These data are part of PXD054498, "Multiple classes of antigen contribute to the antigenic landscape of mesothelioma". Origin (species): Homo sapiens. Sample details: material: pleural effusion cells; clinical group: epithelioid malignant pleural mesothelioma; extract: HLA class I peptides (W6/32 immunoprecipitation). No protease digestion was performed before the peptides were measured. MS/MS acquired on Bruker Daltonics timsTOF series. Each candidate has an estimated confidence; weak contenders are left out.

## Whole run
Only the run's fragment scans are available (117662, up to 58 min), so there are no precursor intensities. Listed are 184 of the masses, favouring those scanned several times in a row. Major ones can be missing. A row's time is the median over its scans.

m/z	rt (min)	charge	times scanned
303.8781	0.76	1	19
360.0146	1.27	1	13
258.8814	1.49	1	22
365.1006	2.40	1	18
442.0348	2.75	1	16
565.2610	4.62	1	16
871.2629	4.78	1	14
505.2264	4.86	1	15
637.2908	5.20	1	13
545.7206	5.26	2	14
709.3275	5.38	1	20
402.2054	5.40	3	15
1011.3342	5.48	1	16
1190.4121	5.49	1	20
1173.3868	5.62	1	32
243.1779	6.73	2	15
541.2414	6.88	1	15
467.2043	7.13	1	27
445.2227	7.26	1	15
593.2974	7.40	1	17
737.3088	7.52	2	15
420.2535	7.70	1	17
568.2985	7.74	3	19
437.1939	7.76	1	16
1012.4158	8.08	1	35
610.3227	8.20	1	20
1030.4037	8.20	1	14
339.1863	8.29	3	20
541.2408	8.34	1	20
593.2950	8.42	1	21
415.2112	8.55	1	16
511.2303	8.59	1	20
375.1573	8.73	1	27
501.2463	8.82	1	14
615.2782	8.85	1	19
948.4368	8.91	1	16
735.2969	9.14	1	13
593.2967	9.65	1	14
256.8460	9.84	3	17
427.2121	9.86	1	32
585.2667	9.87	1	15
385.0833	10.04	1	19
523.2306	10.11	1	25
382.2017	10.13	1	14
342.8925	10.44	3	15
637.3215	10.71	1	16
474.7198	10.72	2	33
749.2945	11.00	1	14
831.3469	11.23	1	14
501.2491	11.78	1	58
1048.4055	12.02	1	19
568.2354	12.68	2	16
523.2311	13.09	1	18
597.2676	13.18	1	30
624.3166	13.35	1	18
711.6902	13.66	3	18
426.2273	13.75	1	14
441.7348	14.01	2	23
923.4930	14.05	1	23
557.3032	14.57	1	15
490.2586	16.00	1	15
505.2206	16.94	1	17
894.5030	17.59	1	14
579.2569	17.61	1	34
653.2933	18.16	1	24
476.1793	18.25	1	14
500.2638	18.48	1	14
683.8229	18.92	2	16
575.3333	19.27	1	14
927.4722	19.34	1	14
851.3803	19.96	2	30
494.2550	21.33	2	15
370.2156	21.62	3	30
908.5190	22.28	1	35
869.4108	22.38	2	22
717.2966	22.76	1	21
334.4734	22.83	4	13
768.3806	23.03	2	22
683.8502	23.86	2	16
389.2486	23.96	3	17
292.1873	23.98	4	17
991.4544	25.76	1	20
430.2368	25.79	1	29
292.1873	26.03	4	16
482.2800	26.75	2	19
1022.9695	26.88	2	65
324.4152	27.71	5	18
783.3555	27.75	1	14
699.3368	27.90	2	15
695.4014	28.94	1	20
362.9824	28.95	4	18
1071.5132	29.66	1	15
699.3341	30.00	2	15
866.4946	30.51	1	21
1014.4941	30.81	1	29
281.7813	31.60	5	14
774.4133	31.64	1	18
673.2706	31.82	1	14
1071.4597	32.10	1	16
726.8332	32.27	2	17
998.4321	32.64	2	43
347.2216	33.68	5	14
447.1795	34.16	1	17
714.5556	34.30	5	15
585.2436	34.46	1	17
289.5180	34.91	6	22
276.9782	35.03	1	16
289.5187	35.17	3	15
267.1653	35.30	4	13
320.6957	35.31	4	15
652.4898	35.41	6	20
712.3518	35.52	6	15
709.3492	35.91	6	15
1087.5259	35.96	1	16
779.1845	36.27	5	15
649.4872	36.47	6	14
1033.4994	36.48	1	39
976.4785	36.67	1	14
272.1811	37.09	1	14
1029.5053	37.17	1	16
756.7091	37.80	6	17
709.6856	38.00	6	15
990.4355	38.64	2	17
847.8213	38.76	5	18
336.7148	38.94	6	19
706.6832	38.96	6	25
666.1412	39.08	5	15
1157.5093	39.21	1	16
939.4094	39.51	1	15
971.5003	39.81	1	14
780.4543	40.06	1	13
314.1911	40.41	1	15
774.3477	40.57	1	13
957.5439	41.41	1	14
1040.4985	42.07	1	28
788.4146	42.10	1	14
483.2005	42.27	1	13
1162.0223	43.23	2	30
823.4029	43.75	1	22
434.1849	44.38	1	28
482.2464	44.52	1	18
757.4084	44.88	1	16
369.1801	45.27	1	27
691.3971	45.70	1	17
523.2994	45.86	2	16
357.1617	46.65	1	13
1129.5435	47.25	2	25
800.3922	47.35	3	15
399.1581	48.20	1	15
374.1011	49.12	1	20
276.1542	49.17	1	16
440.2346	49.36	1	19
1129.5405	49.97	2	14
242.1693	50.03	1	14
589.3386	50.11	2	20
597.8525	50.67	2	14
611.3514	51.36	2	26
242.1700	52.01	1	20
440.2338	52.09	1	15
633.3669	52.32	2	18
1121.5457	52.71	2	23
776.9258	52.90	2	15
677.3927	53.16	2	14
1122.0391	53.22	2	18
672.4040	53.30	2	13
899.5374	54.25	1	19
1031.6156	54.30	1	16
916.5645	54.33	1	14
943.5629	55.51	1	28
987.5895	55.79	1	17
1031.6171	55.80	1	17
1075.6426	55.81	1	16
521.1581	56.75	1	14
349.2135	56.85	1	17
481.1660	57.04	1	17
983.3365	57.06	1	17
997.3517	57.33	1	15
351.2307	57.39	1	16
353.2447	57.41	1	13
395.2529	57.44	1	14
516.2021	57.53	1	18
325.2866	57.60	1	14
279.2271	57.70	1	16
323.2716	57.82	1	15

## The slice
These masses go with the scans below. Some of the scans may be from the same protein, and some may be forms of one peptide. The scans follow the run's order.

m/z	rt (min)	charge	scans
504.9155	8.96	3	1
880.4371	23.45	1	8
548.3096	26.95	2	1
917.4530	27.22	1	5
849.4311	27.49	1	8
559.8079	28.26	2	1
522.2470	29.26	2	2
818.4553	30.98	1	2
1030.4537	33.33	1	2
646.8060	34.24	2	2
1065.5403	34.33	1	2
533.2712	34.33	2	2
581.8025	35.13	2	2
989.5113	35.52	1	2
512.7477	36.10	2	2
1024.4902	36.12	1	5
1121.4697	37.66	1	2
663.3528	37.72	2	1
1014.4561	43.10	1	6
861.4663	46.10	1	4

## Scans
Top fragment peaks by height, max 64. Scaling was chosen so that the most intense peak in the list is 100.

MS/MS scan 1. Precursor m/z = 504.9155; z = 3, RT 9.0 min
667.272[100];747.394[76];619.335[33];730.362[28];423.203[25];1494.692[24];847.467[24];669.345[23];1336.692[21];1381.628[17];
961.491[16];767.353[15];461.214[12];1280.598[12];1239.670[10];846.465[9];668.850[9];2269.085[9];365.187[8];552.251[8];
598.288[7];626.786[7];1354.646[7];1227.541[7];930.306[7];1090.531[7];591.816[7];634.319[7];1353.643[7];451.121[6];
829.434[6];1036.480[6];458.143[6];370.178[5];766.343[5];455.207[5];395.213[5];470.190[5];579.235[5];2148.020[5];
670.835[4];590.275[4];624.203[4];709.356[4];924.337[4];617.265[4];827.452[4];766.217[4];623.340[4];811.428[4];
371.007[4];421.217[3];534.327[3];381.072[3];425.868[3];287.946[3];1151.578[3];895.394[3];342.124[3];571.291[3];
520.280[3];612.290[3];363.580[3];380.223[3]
Assignment: REHEDVQERTTL
Chance of being right: 99%
Runners-up: n/a
Protein: Colorectal mutant cancer protein (MCC, P23508)
Peak annotations:
- 667.272: b5
- 747.394: y6
- 619.335: y5
- 730.362: y6-NH3
- 423.203: b3
- 1381.628: b11
- 961.491: y8
- 1280.598: b10
- 846.465: y7
- 552.251: b4
- 1354.646: a11 isotope
- 1090.531: y9
- 1353.643: a11
- 829.434: y7-NH3
- 766.343: b6
- 395.213: a3
- 590.275: b9++

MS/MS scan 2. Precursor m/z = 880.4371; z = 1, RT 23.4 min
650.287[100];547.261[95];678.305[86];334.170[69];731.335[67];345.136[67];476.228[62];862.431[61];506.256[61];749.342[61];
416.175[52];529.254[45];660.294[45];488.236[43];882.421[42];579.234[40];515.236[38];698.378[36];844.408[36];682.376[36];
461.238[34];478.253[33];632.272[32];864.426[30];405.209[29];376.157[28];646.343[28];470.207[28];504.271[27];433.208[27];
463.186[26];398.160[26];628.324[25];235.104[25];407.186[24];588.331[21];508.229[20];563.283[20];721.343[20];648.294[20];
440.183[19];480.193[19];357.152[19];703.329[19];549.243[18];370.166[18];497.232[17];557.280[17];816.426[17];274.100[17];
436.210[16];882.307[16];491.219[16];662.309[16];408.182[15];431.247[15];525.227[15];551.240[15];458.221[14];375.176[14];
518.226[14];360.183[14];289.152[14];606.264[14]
Assignment: YAVATGDAL
Chance of being right: 99%
Runners-up: n/a
Protein: Galectin-3-binding protein (LGALS3BP, Q08380)
Peak annotations:
- 547.261: y6
- 678.305: b7
- 334.170: b3
- 731.335: b8-H2O
- 345.136: internal-ATGD
- 476.228: y5
- 862.431: precursor-H2O
- 506.256: b5
- 749.342: b8
- 529.254: y6-H2O
- 660.294: b7-H2O
- 488.236: b5-H2O
- 405.209: b4
- 646.343: y7
- 628.324: y7-H2O
- 235.104: b2
- 563.283: b6
- 721.343: a8
- 274.100: internal-TGD
- 458.221: y5-H2O
- 375.176: y4

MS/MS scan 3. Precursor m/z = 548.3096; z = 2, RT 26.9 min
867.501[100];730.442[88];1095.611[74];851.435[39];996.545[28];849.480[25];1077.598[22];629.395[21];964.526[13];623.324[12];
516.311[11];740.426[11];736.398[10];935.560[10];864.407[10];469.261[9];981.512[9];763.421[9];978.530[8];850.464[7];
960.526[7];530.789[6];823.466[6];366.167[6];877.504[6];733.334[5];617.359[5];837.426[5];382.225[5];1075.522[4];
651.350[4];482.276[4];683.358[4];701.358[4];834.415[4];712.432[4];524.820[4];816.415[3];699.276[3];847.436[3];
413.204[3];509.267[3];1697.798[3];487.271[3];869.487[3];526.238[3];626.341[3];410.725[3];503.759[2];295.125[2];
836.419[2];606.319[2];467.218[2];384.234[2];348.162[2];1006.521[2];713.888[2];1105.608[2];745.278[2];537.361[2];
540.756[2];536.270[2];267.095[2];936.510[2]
Assignment: VEHTIRDIL
Chance of being right: 99%
Runners-up: n/a
Protein: GMP reductase 2 (GMPR2, Q9P2T1)
Peak annotations:
- 867.501: y7
- 730.442: y6
- 1095.611: precursor
- 851.435: b7
- 996.545: y8
- 849.480: y7-H2O
- 629.395: y5
- 964.526: b8
- 516.311: y4
- 736.398: b6
- 978.530: y8-H2O
- 850.464: y7-NH3
- 834.415: b7-NH3
- 712.432: y6-H2O
- 467.218: b4
- 348.162: b3-H2O
- 936.510: a8

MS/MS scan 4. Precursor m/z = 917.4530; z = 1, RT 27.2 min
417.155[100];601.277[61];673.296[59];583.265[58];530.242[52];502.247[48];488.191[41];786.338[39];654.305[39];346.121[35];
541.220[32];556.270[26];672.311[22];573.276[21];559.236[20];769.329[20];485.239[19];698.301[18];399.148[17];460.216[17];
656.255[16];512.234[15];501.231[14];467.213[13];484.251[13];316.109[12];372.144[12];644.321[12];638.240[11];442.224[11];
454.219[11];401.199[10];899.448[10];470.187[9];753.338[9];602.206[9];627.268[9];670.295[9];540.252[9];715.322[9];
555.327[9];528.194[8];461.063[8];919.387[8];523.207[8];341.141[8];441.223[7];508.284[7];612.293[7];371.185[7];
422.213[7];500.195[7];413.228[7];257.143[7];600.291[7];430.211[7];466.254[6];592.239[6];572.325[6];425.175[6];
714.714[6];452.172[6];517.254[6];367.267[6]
Assignment: TEDAIAANL
Chance of being right: 99%
Runners-up: n/a
Protein: Unconventional myosin-If (MYO1F, O00160)
Peak annotations:
- 417.155: b4
- 601.277: b6
- 583.265: b6-H2O
- 530.242: b5
- 502.247: a5
- 786.338: b8
- 654.305: b7-H2O
- 346.121: b3
- 672.311: b7
- 573.276: a6
- 769.329: b8-NH3
- 399.148: b4-H2O
- 512.234: b5-H2O
- 316.109: internal-EDA
- 644.321: a7
- 899.448: precursor-H2O
- 371.185: y4-NH3
- 572.325: y6

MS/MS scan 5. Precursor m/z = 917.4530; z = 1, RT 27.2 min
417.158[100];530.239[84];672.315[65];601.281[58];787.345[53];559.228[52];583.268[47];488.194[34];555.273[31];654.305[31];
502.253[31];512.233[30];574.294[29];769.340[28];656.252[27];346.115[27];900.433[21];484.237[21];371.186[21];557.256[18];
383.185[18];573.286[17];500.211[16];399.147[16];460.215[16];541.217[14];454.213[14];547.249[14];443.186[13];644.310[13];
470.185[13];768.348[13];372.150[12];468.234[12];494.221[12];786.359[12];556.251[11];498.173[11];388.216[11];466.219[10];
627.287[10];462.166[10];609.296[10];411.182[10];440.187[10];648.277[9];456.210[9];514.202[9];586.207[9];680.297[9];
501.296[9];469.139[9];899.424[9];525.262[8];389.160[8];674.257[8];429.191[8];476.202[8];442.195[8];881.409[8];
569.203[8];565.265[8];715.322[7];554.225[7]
The same precursor as scan 4 and at about the same time. Recurring here: that scan's b3, b4, b5, b6 and b7.
Assignment: TEDAIAANL
Chance of being right: 99%
Runners-up: n/a
Protein: Unconventional myosin-If (MYO1F, O00160)
Peak annotations:
- 417.158: b4
- 530.239: b5
- 672.315: b7
- 601.281: b6
- 583.268: b6-H2O
- 654.305: b7-H2O
- 502.253: a5
- 512.233: b5-H2O
- 769.340: b8-NH3
- 346.115: b3
- 900.433: precursor-NH3
- 371.186: y4-NH3
- 573.286: a6
- 399.147: b4-H2O
- 644.310: a7
- 768.348: b8-H2O
- 786.359: b8
- 388.216: y4
- 501.296: y5
- 899.424: precursor-H2O
- 389.160: a4
- 429.191: internal-EDAI

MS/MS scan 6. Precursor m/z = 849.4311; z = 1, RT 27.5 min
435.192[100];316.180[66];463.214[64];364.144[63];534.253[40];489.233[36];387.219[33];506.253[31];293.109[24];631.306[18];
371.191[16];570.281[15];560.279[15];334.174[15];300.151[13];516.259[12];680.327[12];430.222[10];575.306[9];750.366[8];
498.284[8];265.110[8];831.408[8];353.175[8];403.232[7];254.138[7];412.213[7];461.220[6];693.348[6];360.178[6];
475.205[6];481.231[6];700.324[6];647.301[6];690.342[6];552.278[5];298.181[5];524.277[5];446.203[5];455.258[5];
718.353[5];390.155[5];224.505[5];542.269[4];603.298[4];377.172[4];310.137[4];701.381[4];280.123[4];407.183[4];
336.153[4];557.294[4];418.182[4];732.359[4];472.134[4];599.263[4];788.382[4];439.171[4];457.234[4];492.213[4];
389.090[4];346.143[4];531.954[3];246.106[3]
Assignment: VAYEAPSL
Chance of being right: 99%
Runners-up: n/a
Protein: Proteasome subunit beta type-4 (PSMB4, P28070)
Peak annotations:
- 316.180: y3
- 463.214: b4
- 364.144: internal-AYE
- 534.253: b5
- 387.219: y4
- 506.253: a5
- 631.306: b6
- 334.174: b3
- 516.259: y5
- 750.366: y7
- 831.408: precursor-H2O
- 700.324: b7-H2O
- 690.342: a7
- 718.353: b7
- 732.359: y7-H2O
- 346.143: internal-AYE-H2O

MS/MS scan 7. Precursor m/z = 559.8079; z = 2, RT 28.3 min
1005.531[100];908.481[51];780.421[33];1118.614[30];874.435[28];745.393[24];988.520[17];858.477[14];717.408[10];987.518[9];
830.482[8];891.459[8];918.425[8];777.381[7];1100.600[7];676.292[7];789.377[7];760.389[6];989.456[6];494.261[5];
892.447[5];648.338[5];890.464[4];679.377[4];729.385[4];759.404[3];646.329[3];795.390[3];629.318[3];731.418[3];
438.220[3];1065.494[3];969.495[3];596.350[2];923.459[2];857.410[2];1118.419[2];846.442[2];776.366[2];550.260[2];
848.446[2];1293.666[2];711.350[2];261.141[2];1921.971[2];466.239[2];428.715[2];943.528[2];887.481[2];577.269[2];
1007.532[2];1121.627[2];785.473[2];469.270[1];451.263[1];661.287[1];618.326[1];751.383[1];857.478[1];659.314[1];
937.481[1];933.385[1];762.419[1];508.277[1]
Assignment: LPQTRYVEL
Chance of being right: 99%
Runners-up: n/a
Protein: Disintegrin and metalloproteinase domain-containing protein 9 (ADAM9, Q13443)
Peak annotations:
- 1005.531: y8
- 908.481: y7
- 780.421: y6
- 1118.614: precursor
- 745.393: internal-PQTRYV
- 988.520: y8-NH3
- 858.477: b7
- 987.518: b8
- 830.482: a7
- 891.459: y7-NH3
- 494.261: b8++
- 890.464: y7-H2O
- 679.377: y5
- 759.404: b6
- 646.329: internal-PQTRY
- 731.418: a6
- 969.495: b8-H2O
- 596.350: b5
- 261.141: y2
- 762.419: y6-H2O

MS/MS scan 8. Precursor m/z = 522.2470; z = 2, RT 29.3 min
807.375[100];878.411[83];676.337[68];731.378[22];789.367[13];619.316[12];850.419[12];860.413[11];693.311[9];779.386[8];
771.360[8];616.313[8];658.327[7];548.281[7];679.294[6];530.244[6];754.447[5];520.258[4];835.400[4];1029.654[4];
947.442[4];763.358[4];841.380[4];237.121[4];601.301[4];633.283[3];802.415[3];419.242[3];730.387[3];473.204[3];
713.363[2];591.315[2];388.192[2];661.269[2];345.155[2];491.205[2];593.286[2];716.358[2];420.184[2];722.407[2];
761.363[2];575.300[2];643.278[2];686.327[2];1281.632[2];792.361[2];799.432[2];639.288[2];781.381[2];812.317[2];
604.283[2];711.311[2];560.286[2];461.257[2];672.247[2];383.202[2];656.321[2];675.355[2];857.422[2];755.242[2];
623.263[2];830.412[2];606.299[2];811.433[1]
Assignment: KGFGGTAGMAF
Chance of being right: 90%
Runners-up: n/a
Protein: Disintegrin and metalloproteinase domain-containing protein 9 (ADAM9, Q13443)
Peak annotations:
- 807.375: b9
- 878.411: b10
- 676.337: b8
- 789.367: b9-H2O
- 619.316: b7
- 850.419: a10
- 860.413: b10-H2O
- 779.386: a9
- 658.327: b8-H2O
- 548.281: b6
- 237.121: y2
- 601.301: b7-H2O
- 591.315: a7
- 711.311: y8

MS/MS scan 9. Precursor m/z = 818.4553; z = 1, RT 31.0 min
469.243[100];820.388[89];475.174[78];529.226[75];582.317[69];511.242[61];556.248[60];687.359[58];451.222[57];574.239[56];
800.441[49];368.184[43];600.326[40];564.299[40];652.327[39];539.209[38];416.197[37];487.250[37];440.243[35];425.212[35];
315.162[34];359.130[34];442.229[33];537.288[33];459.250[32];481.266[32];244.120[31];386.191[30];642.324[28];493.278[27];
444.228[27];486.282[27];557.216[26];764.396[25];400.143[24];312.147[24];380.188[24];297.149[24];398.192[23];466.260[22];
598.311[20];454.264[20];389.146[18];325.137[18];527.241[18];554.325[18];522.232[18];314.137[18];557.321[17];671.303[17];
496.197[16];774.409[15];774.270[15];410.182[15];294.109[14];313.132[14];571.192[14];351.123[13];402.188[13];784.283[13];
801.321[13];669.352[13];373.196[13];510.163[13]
Assignment: TAAAATLSL
Chance of being right: 70%
Runners-up: GEKATISI (15%); ISNTAISI (10%)
More than one peptide fits the precursor and some of the fragments.
Protein: Homeodomain-interacting protein kinase 1 (HIPK1, Q86Z02), if the peptide is right
Peak annotations, assuming the first:
- 469.243: b6-H2O
- 582.317: b7-H2O
- 687.359: b8
- 800.441: precursor-H2O
- 368.184: b5-H2O
- 600.326: b7
- 487.250: b6
- 315.162: b4
- 459.250: a6
- 244.120: b3
- 386.191: b5
- 486.282: y5-H2O
- 297.149: b4-H2O
- 557.321: y6-H2O
- 669.352: b8-H2O

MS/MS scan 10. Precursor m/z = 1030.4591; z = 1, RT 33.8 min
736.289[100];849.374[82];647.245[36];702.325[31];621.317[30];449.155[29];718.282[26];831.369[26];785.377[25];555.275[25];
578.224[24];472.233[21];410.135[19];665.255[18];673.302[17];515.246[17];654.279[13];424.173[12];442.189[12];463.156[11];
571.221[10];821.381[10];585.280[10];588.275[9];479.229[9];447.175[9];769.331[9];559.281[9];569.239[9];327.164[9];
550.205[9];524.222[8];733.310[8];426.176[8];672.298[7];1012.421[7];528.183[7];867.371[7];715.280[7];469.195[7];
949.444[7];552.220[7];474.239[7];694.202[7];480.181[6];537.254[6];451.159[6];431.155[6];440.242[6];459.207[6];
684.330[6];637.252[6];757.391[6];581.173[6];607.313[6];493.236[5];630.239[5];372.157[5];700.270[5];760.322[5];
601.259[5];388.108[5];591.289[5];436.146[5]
Assignment: FM[Oxidation]DPASALY
Chance of being right: 90%
Runners-up: n/a
Protein: Proteasome subunit beta type-4 (PSMB4, P28070)
Peak annotations:
- 736.289: b7
- 849.374: b8
- 647.245: b6-H2O
- 621.317: y6
- 718.282: b7-H2O
- 831.369: b8-H2O
- 785.377: b8-CH4SO
- 578.224: b5
- 410.135: b3
- 665.255: b6
- 821.381: a8
- 327.164: internal-PASA
- 672.298: b7-CH4SO
- 431.155: internal-M[Oxidation]DPA
- 440.242: internal-PASAL
- 637.252: a6
- 601.259: b6-CH4SO

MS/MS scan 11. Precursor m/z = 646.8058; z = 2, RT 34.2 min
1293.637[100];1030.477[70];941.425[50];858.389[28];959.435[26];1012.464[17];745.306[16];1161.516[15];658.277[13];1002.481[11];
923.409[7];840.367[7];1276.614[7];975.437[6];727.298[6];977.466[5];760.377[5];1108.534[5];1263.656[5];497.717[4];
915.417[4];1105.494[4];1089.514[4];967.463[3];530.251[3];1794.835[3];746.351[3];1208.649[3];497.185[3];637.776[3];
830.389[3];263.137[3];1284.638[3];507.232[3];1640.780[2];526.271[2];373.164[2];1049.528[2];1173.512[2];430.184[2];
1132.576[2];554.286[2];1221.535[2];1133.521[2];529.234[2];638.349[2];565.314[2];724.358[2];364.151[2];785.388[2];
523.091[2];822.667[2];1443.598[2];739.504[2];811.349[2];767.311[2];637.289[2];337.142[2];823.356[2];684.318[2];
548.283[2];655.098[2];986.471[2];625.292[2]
Assignment: REENESLTAML
Chance of being right: 99%
Runners-up: n/a
Protein: Colorectal mutant cancer protein (MCC, P23508)
Peak annotations:
- 1030.477: b9
- 941.425: b8-H2O
- 858.389: b7
- 959.435: b8
- 1012.464: b9-H2O
- 745.306: b6
- 1161.516: b10
- 658.277: b5
- 1002.481: a9
- 727.298: b6-H2O
- 830.389: a7
- 263.137: y2
- 507.232: b9-NH3++
- 1133.521: a10
- 529.234: b4
- 364.151: b6-H2O++

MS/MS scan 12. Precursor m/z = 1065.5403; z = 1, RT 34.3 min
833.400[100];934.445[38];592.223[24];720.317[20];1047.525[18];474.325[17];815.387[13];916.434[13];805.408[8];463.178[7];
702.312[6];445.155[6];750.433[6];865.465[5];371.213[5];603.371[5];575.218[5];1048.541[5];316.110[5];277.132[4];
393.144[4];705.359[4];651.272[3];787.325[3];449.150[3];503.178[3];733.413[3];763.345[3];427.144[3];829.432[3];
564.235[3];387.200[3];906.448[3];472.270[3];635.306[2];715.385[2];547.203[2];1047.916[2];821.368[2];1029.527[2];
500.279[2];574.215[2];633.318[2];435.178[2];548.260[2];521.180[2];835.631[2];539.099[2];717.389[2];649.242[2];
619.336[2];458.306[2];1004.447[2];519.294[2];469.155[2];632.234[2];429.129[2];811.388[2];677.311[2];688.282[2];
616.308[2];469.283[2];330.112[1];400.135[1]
Assignment: AEDFEKLTL
Chance of being right: 99%
Runners-up: n/a
Protein: Disintegrin and metalloproteinase domain-containing protein 9 (ADAM9, Q13443)
Peak annotations:
- 833.400: b7
- 934.445: b8
- 592.223: b5
- 720.317: b6
- 1047.525: precursor-H2O
- 474.325: y4
- 815.387: b7-H2O
- 916.434: b8-H2O
- 805.408: a7
- 463.178: b4
- 702.312: b6-H2O
- 750.433: y6
- 865.465: y7
- 603.371: y5
- 1048.541: precursor-H2O isotope
- 316.110: b3
- 733.413: y6-NH3
- 564.235: a5
- 906.448: a8
- 472.270: internal-EKLT
- 574.215: b5-H2O
- 435.178: a4
- 521.180: internal-EDFE

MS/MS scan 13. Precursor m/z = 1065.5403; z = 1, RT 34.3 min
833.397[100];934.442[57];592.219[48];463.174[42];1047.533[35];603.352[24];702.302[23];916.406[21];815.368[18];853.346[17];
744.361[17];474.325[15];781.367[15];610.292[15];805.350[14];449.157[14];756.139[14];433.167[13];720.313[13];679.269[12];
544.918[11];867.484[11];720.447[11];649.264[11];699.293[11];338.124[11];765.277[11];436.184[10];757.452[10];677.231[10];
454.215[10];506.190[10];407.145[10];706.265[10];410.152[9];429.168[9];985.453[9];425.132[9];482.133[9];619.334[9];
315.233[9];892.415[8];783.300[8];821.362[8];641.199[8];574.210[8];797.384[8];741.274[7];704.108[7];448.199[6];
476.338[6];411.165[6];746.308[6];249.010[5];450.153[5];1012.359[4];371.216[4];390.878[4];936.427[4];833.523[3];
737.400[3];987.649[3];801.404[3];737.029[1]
The same precursor as scan 12 and at about the same time. The peaks in common include scan 12's b4, b5, b6, b7, b8 and y4.
Assignment: AEDFEKLTL
Chance of being right: 99%
Runners-up: n/a
Protein: Disintegrin and metalloproteinase domain-containing protein 9 (ADAM9, Q13443)
Peak annotations:
- 833.397: b7
- 934.442: b8
- 592.219: b5
- 463.174: b4
- 1047.533: precursor-H2O
- 702.302: b6-H2O
- 474.325: y4
- 720.313: b6
- 574.210: b5-H2O

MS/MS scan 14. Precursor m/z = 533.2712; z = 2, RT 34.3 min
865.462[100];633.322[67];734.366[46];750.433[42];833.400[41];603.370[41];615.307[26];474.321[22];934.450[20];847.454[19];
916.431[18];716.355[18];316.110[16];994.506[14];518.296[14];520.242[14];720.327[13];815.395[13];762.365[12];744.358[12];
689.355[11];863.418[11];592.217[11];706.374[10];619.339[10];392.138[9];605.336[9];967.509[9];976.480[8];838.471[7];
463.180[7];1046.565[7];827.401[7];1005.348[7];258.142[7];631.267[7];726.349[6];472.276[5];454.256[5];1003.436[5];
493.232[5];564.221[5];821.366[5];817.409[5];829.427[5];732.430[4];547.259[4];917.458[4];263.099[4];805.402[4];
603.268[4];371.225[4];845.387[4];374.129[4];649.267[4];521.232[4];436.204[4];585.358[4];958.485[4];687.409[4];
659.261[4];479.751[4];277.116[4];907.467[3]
The same neutral mass as scan 12, at another charge and at about the same time. Recurring here: scan 12's b5, b6, b7, b8, y4, y5, y6 and y7.
Assignment: AEDFEKLTL
Chance of being right: 99%
Runners-up: n/a
Protein: Disintegrin and metalloproteinase domain-containing protein 9 (ADAM9, Q13443)
Peak annotations:
- 865.462: y7
- 750.433: y6
- 833.400: b7
- 603.370: y5
- 474.321: y4
- 934.450: b8
- 847.454: y7-H2O
- 916.431: b8-H2O
- 316.110: b3
- 994.506: y8
- 518.296: internal-FEKL
- 520.242: internal-DFEK
- 720.327: b6
- 815.395: b7-H2O
- 592.217: b5
- 392.138: internal-EDF
- 976.480: y8-H2O
- 463.180: b4
- 258.142: internal-EK
- 472.276: internal-EKLT
- 564.221: a5
- 732.430: y6-H2O
- 263.099: internal-DF
- 805.402: a7
- 371.225: internal-EKL
- 374.129: internal-EDF-H2O
- 585.358: y5-H2O
- 277.116: internal-FE

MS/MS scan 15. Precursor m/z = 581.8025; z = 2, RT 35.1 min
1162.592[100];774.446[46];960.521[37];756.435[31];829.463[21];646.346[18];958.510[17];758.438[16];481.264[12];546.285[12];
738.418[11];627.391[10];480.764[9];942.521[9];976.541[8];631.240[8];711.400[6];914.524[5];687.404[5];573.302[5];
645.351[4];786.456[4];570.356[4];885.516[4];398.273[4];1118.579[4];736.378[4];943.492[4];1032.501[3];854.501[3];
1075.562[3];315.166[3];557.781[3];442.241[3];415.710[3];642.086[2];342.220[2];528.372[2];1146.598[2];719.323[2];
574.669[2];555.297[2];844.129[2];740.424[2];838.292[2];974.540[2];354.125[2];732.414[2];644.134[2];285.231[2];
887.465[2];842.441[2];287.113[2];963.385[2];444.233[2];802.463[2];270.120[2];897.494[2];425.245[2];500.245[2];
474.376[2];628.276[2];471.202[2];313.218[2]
Assignment: AMWKKLAEW
Chance of being right: 99%
Runners-up: n/a
Protein: Protein phosphatase 1D (PPM1D, O15297)
Peak annotations:
- 1162.592: precursor
- 774.446: y6
- 960.521: y7
- 756.435: y6-H2O
- 829.463: b7
- 646.346: y5
- 958.510: b8
- 758.438: b6
- 546.285: y8++
- 480.764: y7++
- 942.521: y7-H2O
- 645.351: b5
- 943.492: y7-NH3
- 315.166: y5-NH3++
- 740.424: b6-H2O
- 500.245: y4-H2O
- 313.218: internal-KLA

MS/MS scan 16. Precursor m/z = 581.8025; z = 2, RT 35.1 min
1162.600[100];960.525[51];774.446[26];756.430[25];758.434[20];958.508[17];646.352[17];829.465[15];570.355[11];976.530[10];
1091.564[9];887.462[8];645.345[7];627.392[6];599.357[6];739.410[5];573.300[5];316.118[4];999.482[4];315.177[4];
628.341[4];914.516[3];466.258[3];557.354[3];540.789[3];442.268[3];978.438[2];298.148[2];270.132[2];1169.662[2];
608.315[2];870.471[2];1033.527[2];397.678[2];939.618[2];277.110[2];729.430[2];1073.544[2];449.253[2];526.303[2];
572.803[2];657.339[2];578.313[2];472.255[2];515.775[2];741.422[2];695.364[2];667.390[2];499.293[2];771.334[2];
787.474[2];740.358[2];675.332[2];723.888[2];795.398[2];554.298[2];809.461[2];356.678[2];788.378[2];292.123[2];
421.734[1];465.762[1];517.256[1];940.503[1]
The same precursor as scan 15 and at about the same time. Recurring here: that scan's b5, b6, b7, b8, y5, y6 and y7.
Assignment: AMWKKLAEW
Chance of being right: 99%
Runners-up: n/a
Protein: Protein phosphatase 1D (PPM1D, O15297)
Peak annotations:
- 1162.600: precursor
- 960.525: y7
- 774.446: y6
- 756.430: y6-H2O
- 758.434: b6
- 958.508: b8
- 646.352: y5
- 829.465: b7
- 1091.564: y8
- 645.345: b5
- 315.177: internal-WK
- 442.268: internal-KLAE
- 1073.544: y8-H2O
- 572.803: precursor-H2O++
- 472.255: y7-NH3++
- 517.256: b4
- 940.503: b8-H2O

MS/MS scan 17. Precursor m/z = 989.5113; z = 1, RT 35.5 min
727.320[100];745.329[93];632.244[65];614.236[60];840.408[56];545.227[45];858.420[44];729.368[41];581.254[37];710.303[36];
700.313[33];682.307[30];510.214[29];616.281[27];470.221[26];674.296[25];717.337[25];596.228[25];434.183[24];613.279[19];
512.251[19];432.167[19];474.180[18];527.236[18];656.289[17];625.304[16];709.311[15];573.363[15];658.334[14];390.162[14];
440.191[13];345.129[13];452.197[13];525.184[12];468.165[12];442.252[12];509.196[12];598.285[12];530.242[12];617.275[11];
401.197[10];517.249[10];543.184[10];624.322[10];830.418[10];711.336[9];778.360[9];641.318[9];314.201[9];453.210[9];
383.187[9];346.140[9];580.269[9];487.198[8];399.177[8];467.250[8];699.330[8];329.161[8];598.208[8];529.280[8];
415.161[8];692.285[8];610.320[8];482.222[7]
Assignment: AESEQSLIL
Chance of being right: 98%
Runners-up: n/a
Protein: Colorectal mutant cancer protein (MCC, P23508)
Peak annotations:
- 727.320: b7-H2O
- 745.329: b7
- 632.244: b6
- 614.236: b6-H2O
- 840.408: b8-H2O
- 545.227: b5
- 858.420: b8
- 717.337: a7
- 432.167: internal-SEQS
- 474.180: internal-ESEQ
- 573.363: y5
- 830.418: a8

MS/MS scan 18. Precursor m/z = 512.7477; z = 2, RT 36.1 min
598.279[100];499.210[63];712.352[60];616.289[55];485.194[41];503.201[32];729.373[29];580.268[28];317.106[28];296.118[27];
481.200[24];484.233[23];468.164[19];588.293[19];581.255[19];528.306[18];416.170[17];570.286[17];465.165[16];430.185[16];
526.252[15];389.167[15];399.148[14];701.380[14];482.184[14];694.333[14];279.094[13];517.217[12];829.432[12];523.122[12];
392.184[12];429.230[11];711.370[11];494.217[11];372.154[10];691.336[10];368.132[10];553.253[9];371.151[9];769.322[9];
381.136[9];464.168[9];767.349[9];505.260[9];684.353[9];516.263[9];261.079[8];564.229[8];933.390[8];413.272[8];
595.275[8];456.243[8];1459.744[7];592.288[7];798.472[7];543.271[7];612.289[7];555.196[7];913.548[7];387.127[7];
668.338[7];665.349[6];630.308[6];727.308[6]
Assignment: NSDVSLLNY
Chance of being right: 99%
Runners-up: n/a
Protein: Homeodomain-interacting protein kinase 1 (HIPK1, Q86Z02)
Peak annotations:
- 598.279: b6-H2O
- 712.352: b7-NH3
- 616.289: b6
- 485.194: b5-H2O
- 503.201: b5
- 729.373: b7
- 317.106: b3
- 296.118: y2
- 588.293: a6
- 416.170: b4
- 389.167: internal-SDVS
- 399.148: b4-NH3
- 701.380: a7
- 279.094: y2-NH3
- 392.184: y3-NH3
- 711.370: b7-H2O
- 691.336: y6-NH3
- 505.260: y4-NH3
- 413.272: internal-VSLL
- 592.288: y5-NH3

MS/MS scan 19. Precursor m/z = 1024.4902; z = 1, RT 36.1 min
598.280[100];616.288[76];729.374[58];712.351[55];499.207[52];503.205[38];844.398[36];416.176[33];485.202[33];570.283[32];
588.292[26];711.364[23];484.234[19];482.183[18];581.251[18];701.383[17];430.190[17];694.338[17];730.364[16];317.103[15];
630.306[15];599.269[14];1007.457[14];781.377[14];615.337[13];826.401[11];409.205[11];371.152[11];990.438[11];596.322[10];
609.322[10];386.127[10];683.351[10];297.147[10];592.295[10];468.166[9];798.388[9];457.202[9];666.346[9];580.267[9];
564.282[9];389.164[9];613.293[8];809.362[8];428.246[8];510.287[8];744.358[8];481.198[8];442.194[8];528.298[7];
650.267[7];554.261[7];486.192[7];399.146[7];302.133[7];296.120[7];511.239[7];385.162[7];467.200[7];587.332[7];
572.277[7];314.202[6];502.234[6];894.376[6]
The same neutral mass as scan 18, in a different charge state and at about the same time. Recurring here: that scan's b3, b4, b5, b6, b7 and y2.
Assignment: NSDVSLLNY
Chance of being right: 99%
Runners-up: n/a
Protein: Homeodomain-interacting protein kinase 1 (HIPK1, Q86Z02)
Peak annotations:
- 598.280: b6-H2O
- 616.288: b6
- 729.374: b7
- 712.351: b7-NH3
- 503.205: b5
- 416.176: b4
- 485.202: b5-H2O
- 588.292: a6
- 711.364: b7-H2O
- 701.383: a7
- 317.103: b3
- 599.269: b6-NH3
- 1007.457: precursor-NH3
- 826.401: b8-NH3
- 409.205: y3
- 609.322: y5
- 592.295: y5-NH3
- 389.164: internal-SDVS
- 428.246: internal-SLLN
- 486.192: b5-NH3
- 399.146: b4-NH3
- 302.133: internal-SDV
- 296.120: y2
- 314.202: internal-SLL

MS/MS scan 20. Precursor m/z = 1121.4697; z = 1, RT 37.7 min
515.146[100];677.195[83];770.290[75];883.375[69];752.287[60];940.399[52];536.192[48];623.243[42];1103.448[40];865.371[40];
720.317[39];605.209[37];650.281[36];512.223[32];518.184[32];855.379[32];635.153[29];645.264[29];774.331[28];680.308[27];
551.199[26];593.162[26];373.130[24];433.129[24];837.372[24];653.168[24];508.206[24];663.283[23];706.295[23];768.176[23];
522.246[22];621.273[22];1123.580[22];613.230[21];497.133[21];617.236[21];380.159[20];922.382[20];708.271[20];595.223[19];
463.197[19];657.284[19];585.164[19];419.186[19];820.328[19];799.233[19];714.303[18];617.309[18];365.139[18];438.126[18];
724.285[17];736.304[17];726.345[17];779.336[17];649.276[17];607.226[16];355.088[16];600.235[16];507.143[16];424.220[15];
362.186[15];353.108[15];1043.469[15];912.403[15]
Assignment: YADGESFLGY
Chance of being right: 99%
Runners-up: n/a
Protein: Proteasome subunit beta type-4 (PSMB4, P28070)
Peak annotations:
- 770.290: b7
- 883.375: b8
- 752.287: b7-H2O
- 940.399: b9
- 536.192: b5
- 1103.448: precursor-H2O
- 865.371: b8-H2O
- 605.209: b6-H2O
- 518.184: b5-H2O
- 855.379: a8
- 373.130: internal-ADGE
- 508.206: a5
- 922.382: b9-H2O
- 912.403: a9

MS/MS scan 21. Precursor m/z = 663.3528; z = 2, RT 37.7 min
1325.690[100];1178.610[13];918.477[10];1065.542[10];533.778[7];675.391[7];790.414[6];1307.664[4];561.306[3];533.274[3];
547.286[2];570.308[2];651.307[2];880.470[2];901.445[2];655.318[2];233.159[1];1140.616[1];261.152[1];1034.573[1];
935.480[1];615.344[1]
Assignment: FLFQDKRVSW
Chance of being right: 99%
Runners-up: n/a
Protein: Galectin-3-binding protein (LGALS3BP, Q08380)
Peak annotations:
- 1325.690: precursor
- 1178.610: y9
- 918.477: y7
- 1065.542: y8
- 675.391: y5
- 790.414: y6
- 561.306: b9++
- 533.274: y8++
- 547.286: y4
- 651.307: b5
- 901.445: y7-NH3
- 233.159: a2
- 261.152: b2
- 1034.573: b8

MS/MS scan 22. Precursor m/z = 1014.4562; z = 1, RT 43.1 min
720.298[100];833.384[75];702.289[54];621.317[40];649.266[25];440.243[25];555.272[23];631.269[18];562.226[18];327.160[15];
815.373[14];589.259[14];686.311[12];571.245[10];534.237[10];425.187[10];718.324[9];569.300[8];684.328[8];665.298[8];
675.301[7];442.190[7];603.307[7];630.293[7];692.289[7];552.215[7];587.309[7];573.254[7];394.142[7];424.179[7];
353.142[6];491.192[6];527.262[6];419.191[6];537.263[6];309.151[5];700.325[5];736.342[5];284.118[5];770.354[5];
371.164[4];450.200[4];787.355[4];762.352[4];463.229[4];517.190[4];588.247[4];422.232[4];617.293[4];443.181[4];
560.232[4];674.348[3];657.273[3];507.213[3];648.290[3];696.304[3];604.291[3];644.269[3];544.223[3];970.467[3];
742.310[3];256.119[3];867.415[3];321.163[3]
Relative to scan 10, the neutral mass is about 16.00 Da lighter. Shared peaks include scan 10's y6. Shifted by that mass: scan 10's b3 to 394.142, b5 to 562.226, b6 to 649.266, b7 to 720.298, b8 to 833.384.
Assignment: FMDPASALY
Chance of being right: 99%
Runners-up: n/a
Protein: Proteasome subunit beta type-4 (PSMB4, P28070)
Peak annotations:
- 720.298: b7
- 833.384: b8
- 702.289: b7-H2O
- 621.317: y6
- 649.266: b6
- 440.243: internal-PASAL
- 631.269: b6-H2O
- 562.226: b5
- 327.160: internal-PASA
- 815.373: b8-H2O
- 534.237: a5
- 718.324: y7-H2O
- 603.307: y6-H2O
- 394.142: b3
- 491.192: b4
- 736.342: y7
- 284.118: internal-DPA
- 544.223: b5-H2O
- 867.415: y8

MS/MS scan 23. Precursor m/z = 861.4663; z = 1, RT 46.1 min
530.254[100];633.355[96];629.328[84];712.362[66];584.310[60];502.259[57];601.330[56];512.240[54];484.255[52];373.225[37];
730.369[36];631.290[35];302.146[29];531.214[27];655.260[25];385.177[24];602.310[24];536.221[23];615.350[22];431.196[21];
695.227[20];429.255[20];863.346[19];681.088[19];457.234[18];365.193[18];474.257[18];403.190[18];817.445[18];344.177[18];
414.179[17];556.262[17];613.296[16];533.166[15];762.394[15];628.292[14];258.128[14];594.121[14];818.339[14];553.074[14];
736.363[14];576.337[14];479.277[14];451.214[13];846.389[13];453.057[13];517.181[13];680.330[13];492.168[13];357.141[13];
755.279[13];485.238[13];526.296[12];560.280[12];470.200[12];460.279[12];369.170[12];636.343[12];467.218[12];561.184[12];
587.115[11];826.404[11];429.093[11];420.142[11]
Assignment: VEGPFVTL
Chance of being right: 99%
Runners-up: n/a
Protein: Beta-secretase 1 (BACE1, P56817)
Peak annotations:
- 530.254: b5
- 633.355: y6
- 629.328: b6
- 712.362: b7-H2O
- 502.259: a5
- 601.330: a6
- 512.240: b5-H2O
- 730.369: b7
- 302.146: internal-GPF
- 615.350: y6-H2O
- 762.394: y7
- 576.337: y5
- 479.277: y4

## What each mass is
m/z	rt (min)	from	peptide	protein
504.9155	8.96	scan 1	REHEDVQERTTL	MCC
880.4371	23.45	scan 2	YAVATGDAL	LGALS3BP
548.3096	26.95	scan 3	VEHTIRDIL	GMPR2
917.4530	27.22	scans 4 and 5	TEDAIAANL	MYO1F
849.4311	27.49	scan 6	VAYEAPSL	PSMB4
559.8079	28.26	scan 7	LPQTRYVEL	ADAM9
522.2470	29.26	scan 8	KGFGGTAGMAF	ADAM9
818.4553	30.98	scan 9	TAAAATLSL (uncertain)	HIPK1, if the peptide is right
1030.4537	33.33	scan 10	FM[Oxidation]DPASALY	PSMB4
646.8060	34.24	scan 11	REENESLTAML	MCC
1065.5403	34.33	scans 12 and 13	AEDFEKLTL	ADAM9
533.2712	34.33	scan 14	AEDFEKLTL	ADAM9
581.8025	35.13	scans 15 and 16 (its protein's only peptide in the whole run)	AMWKKLAEW	PPM1D (rests on one peptide)
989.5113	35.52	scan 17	AESEQSLIL	MCC
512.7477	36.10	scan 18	NSDVSLLNY	HIPK1
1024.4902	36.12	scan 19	NSDVSLLNY	HIPK1
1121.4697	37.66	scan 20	YADGESFLGY	PSMB4
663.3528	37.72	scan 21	FLFQDKRVSW	LGALS3BP
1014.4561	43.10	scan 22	FMDPASALY	PSMB4
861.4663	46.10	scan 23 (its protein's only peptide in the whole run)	VEGPFVTL	BACE1 (rests on one peptide)

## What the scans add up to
- Scans 1, 11 and 17: 3 peptides of Colorectal mutant cancer protein (MCC, P23508). These scans cover residues 65-76, 239-249 and 466-474 of its 829 residues.
- Scans 2 and 21: 2 peptides of Galectin-3-binding protein (LGALS3BP, Q08380). These scans cover residues 266-274 and 469-478 of its 585 residues.
- Scans 6, 10, 20 and 22: 3 peptides of Proteasome subunit beta type-4 (PSMB4, P28070). These scans cover residues 31-39, 160-169 and 175-182 of its 264 residues.
- Scans 7, 8, 12, 13 and 14: 3 peptides of Disintegrin and metalloproteinase domain-containing protein 9 (ADAM9, Q13443). These scans cover residues 208-216, 307-317 and 387-395 of its 819 residues.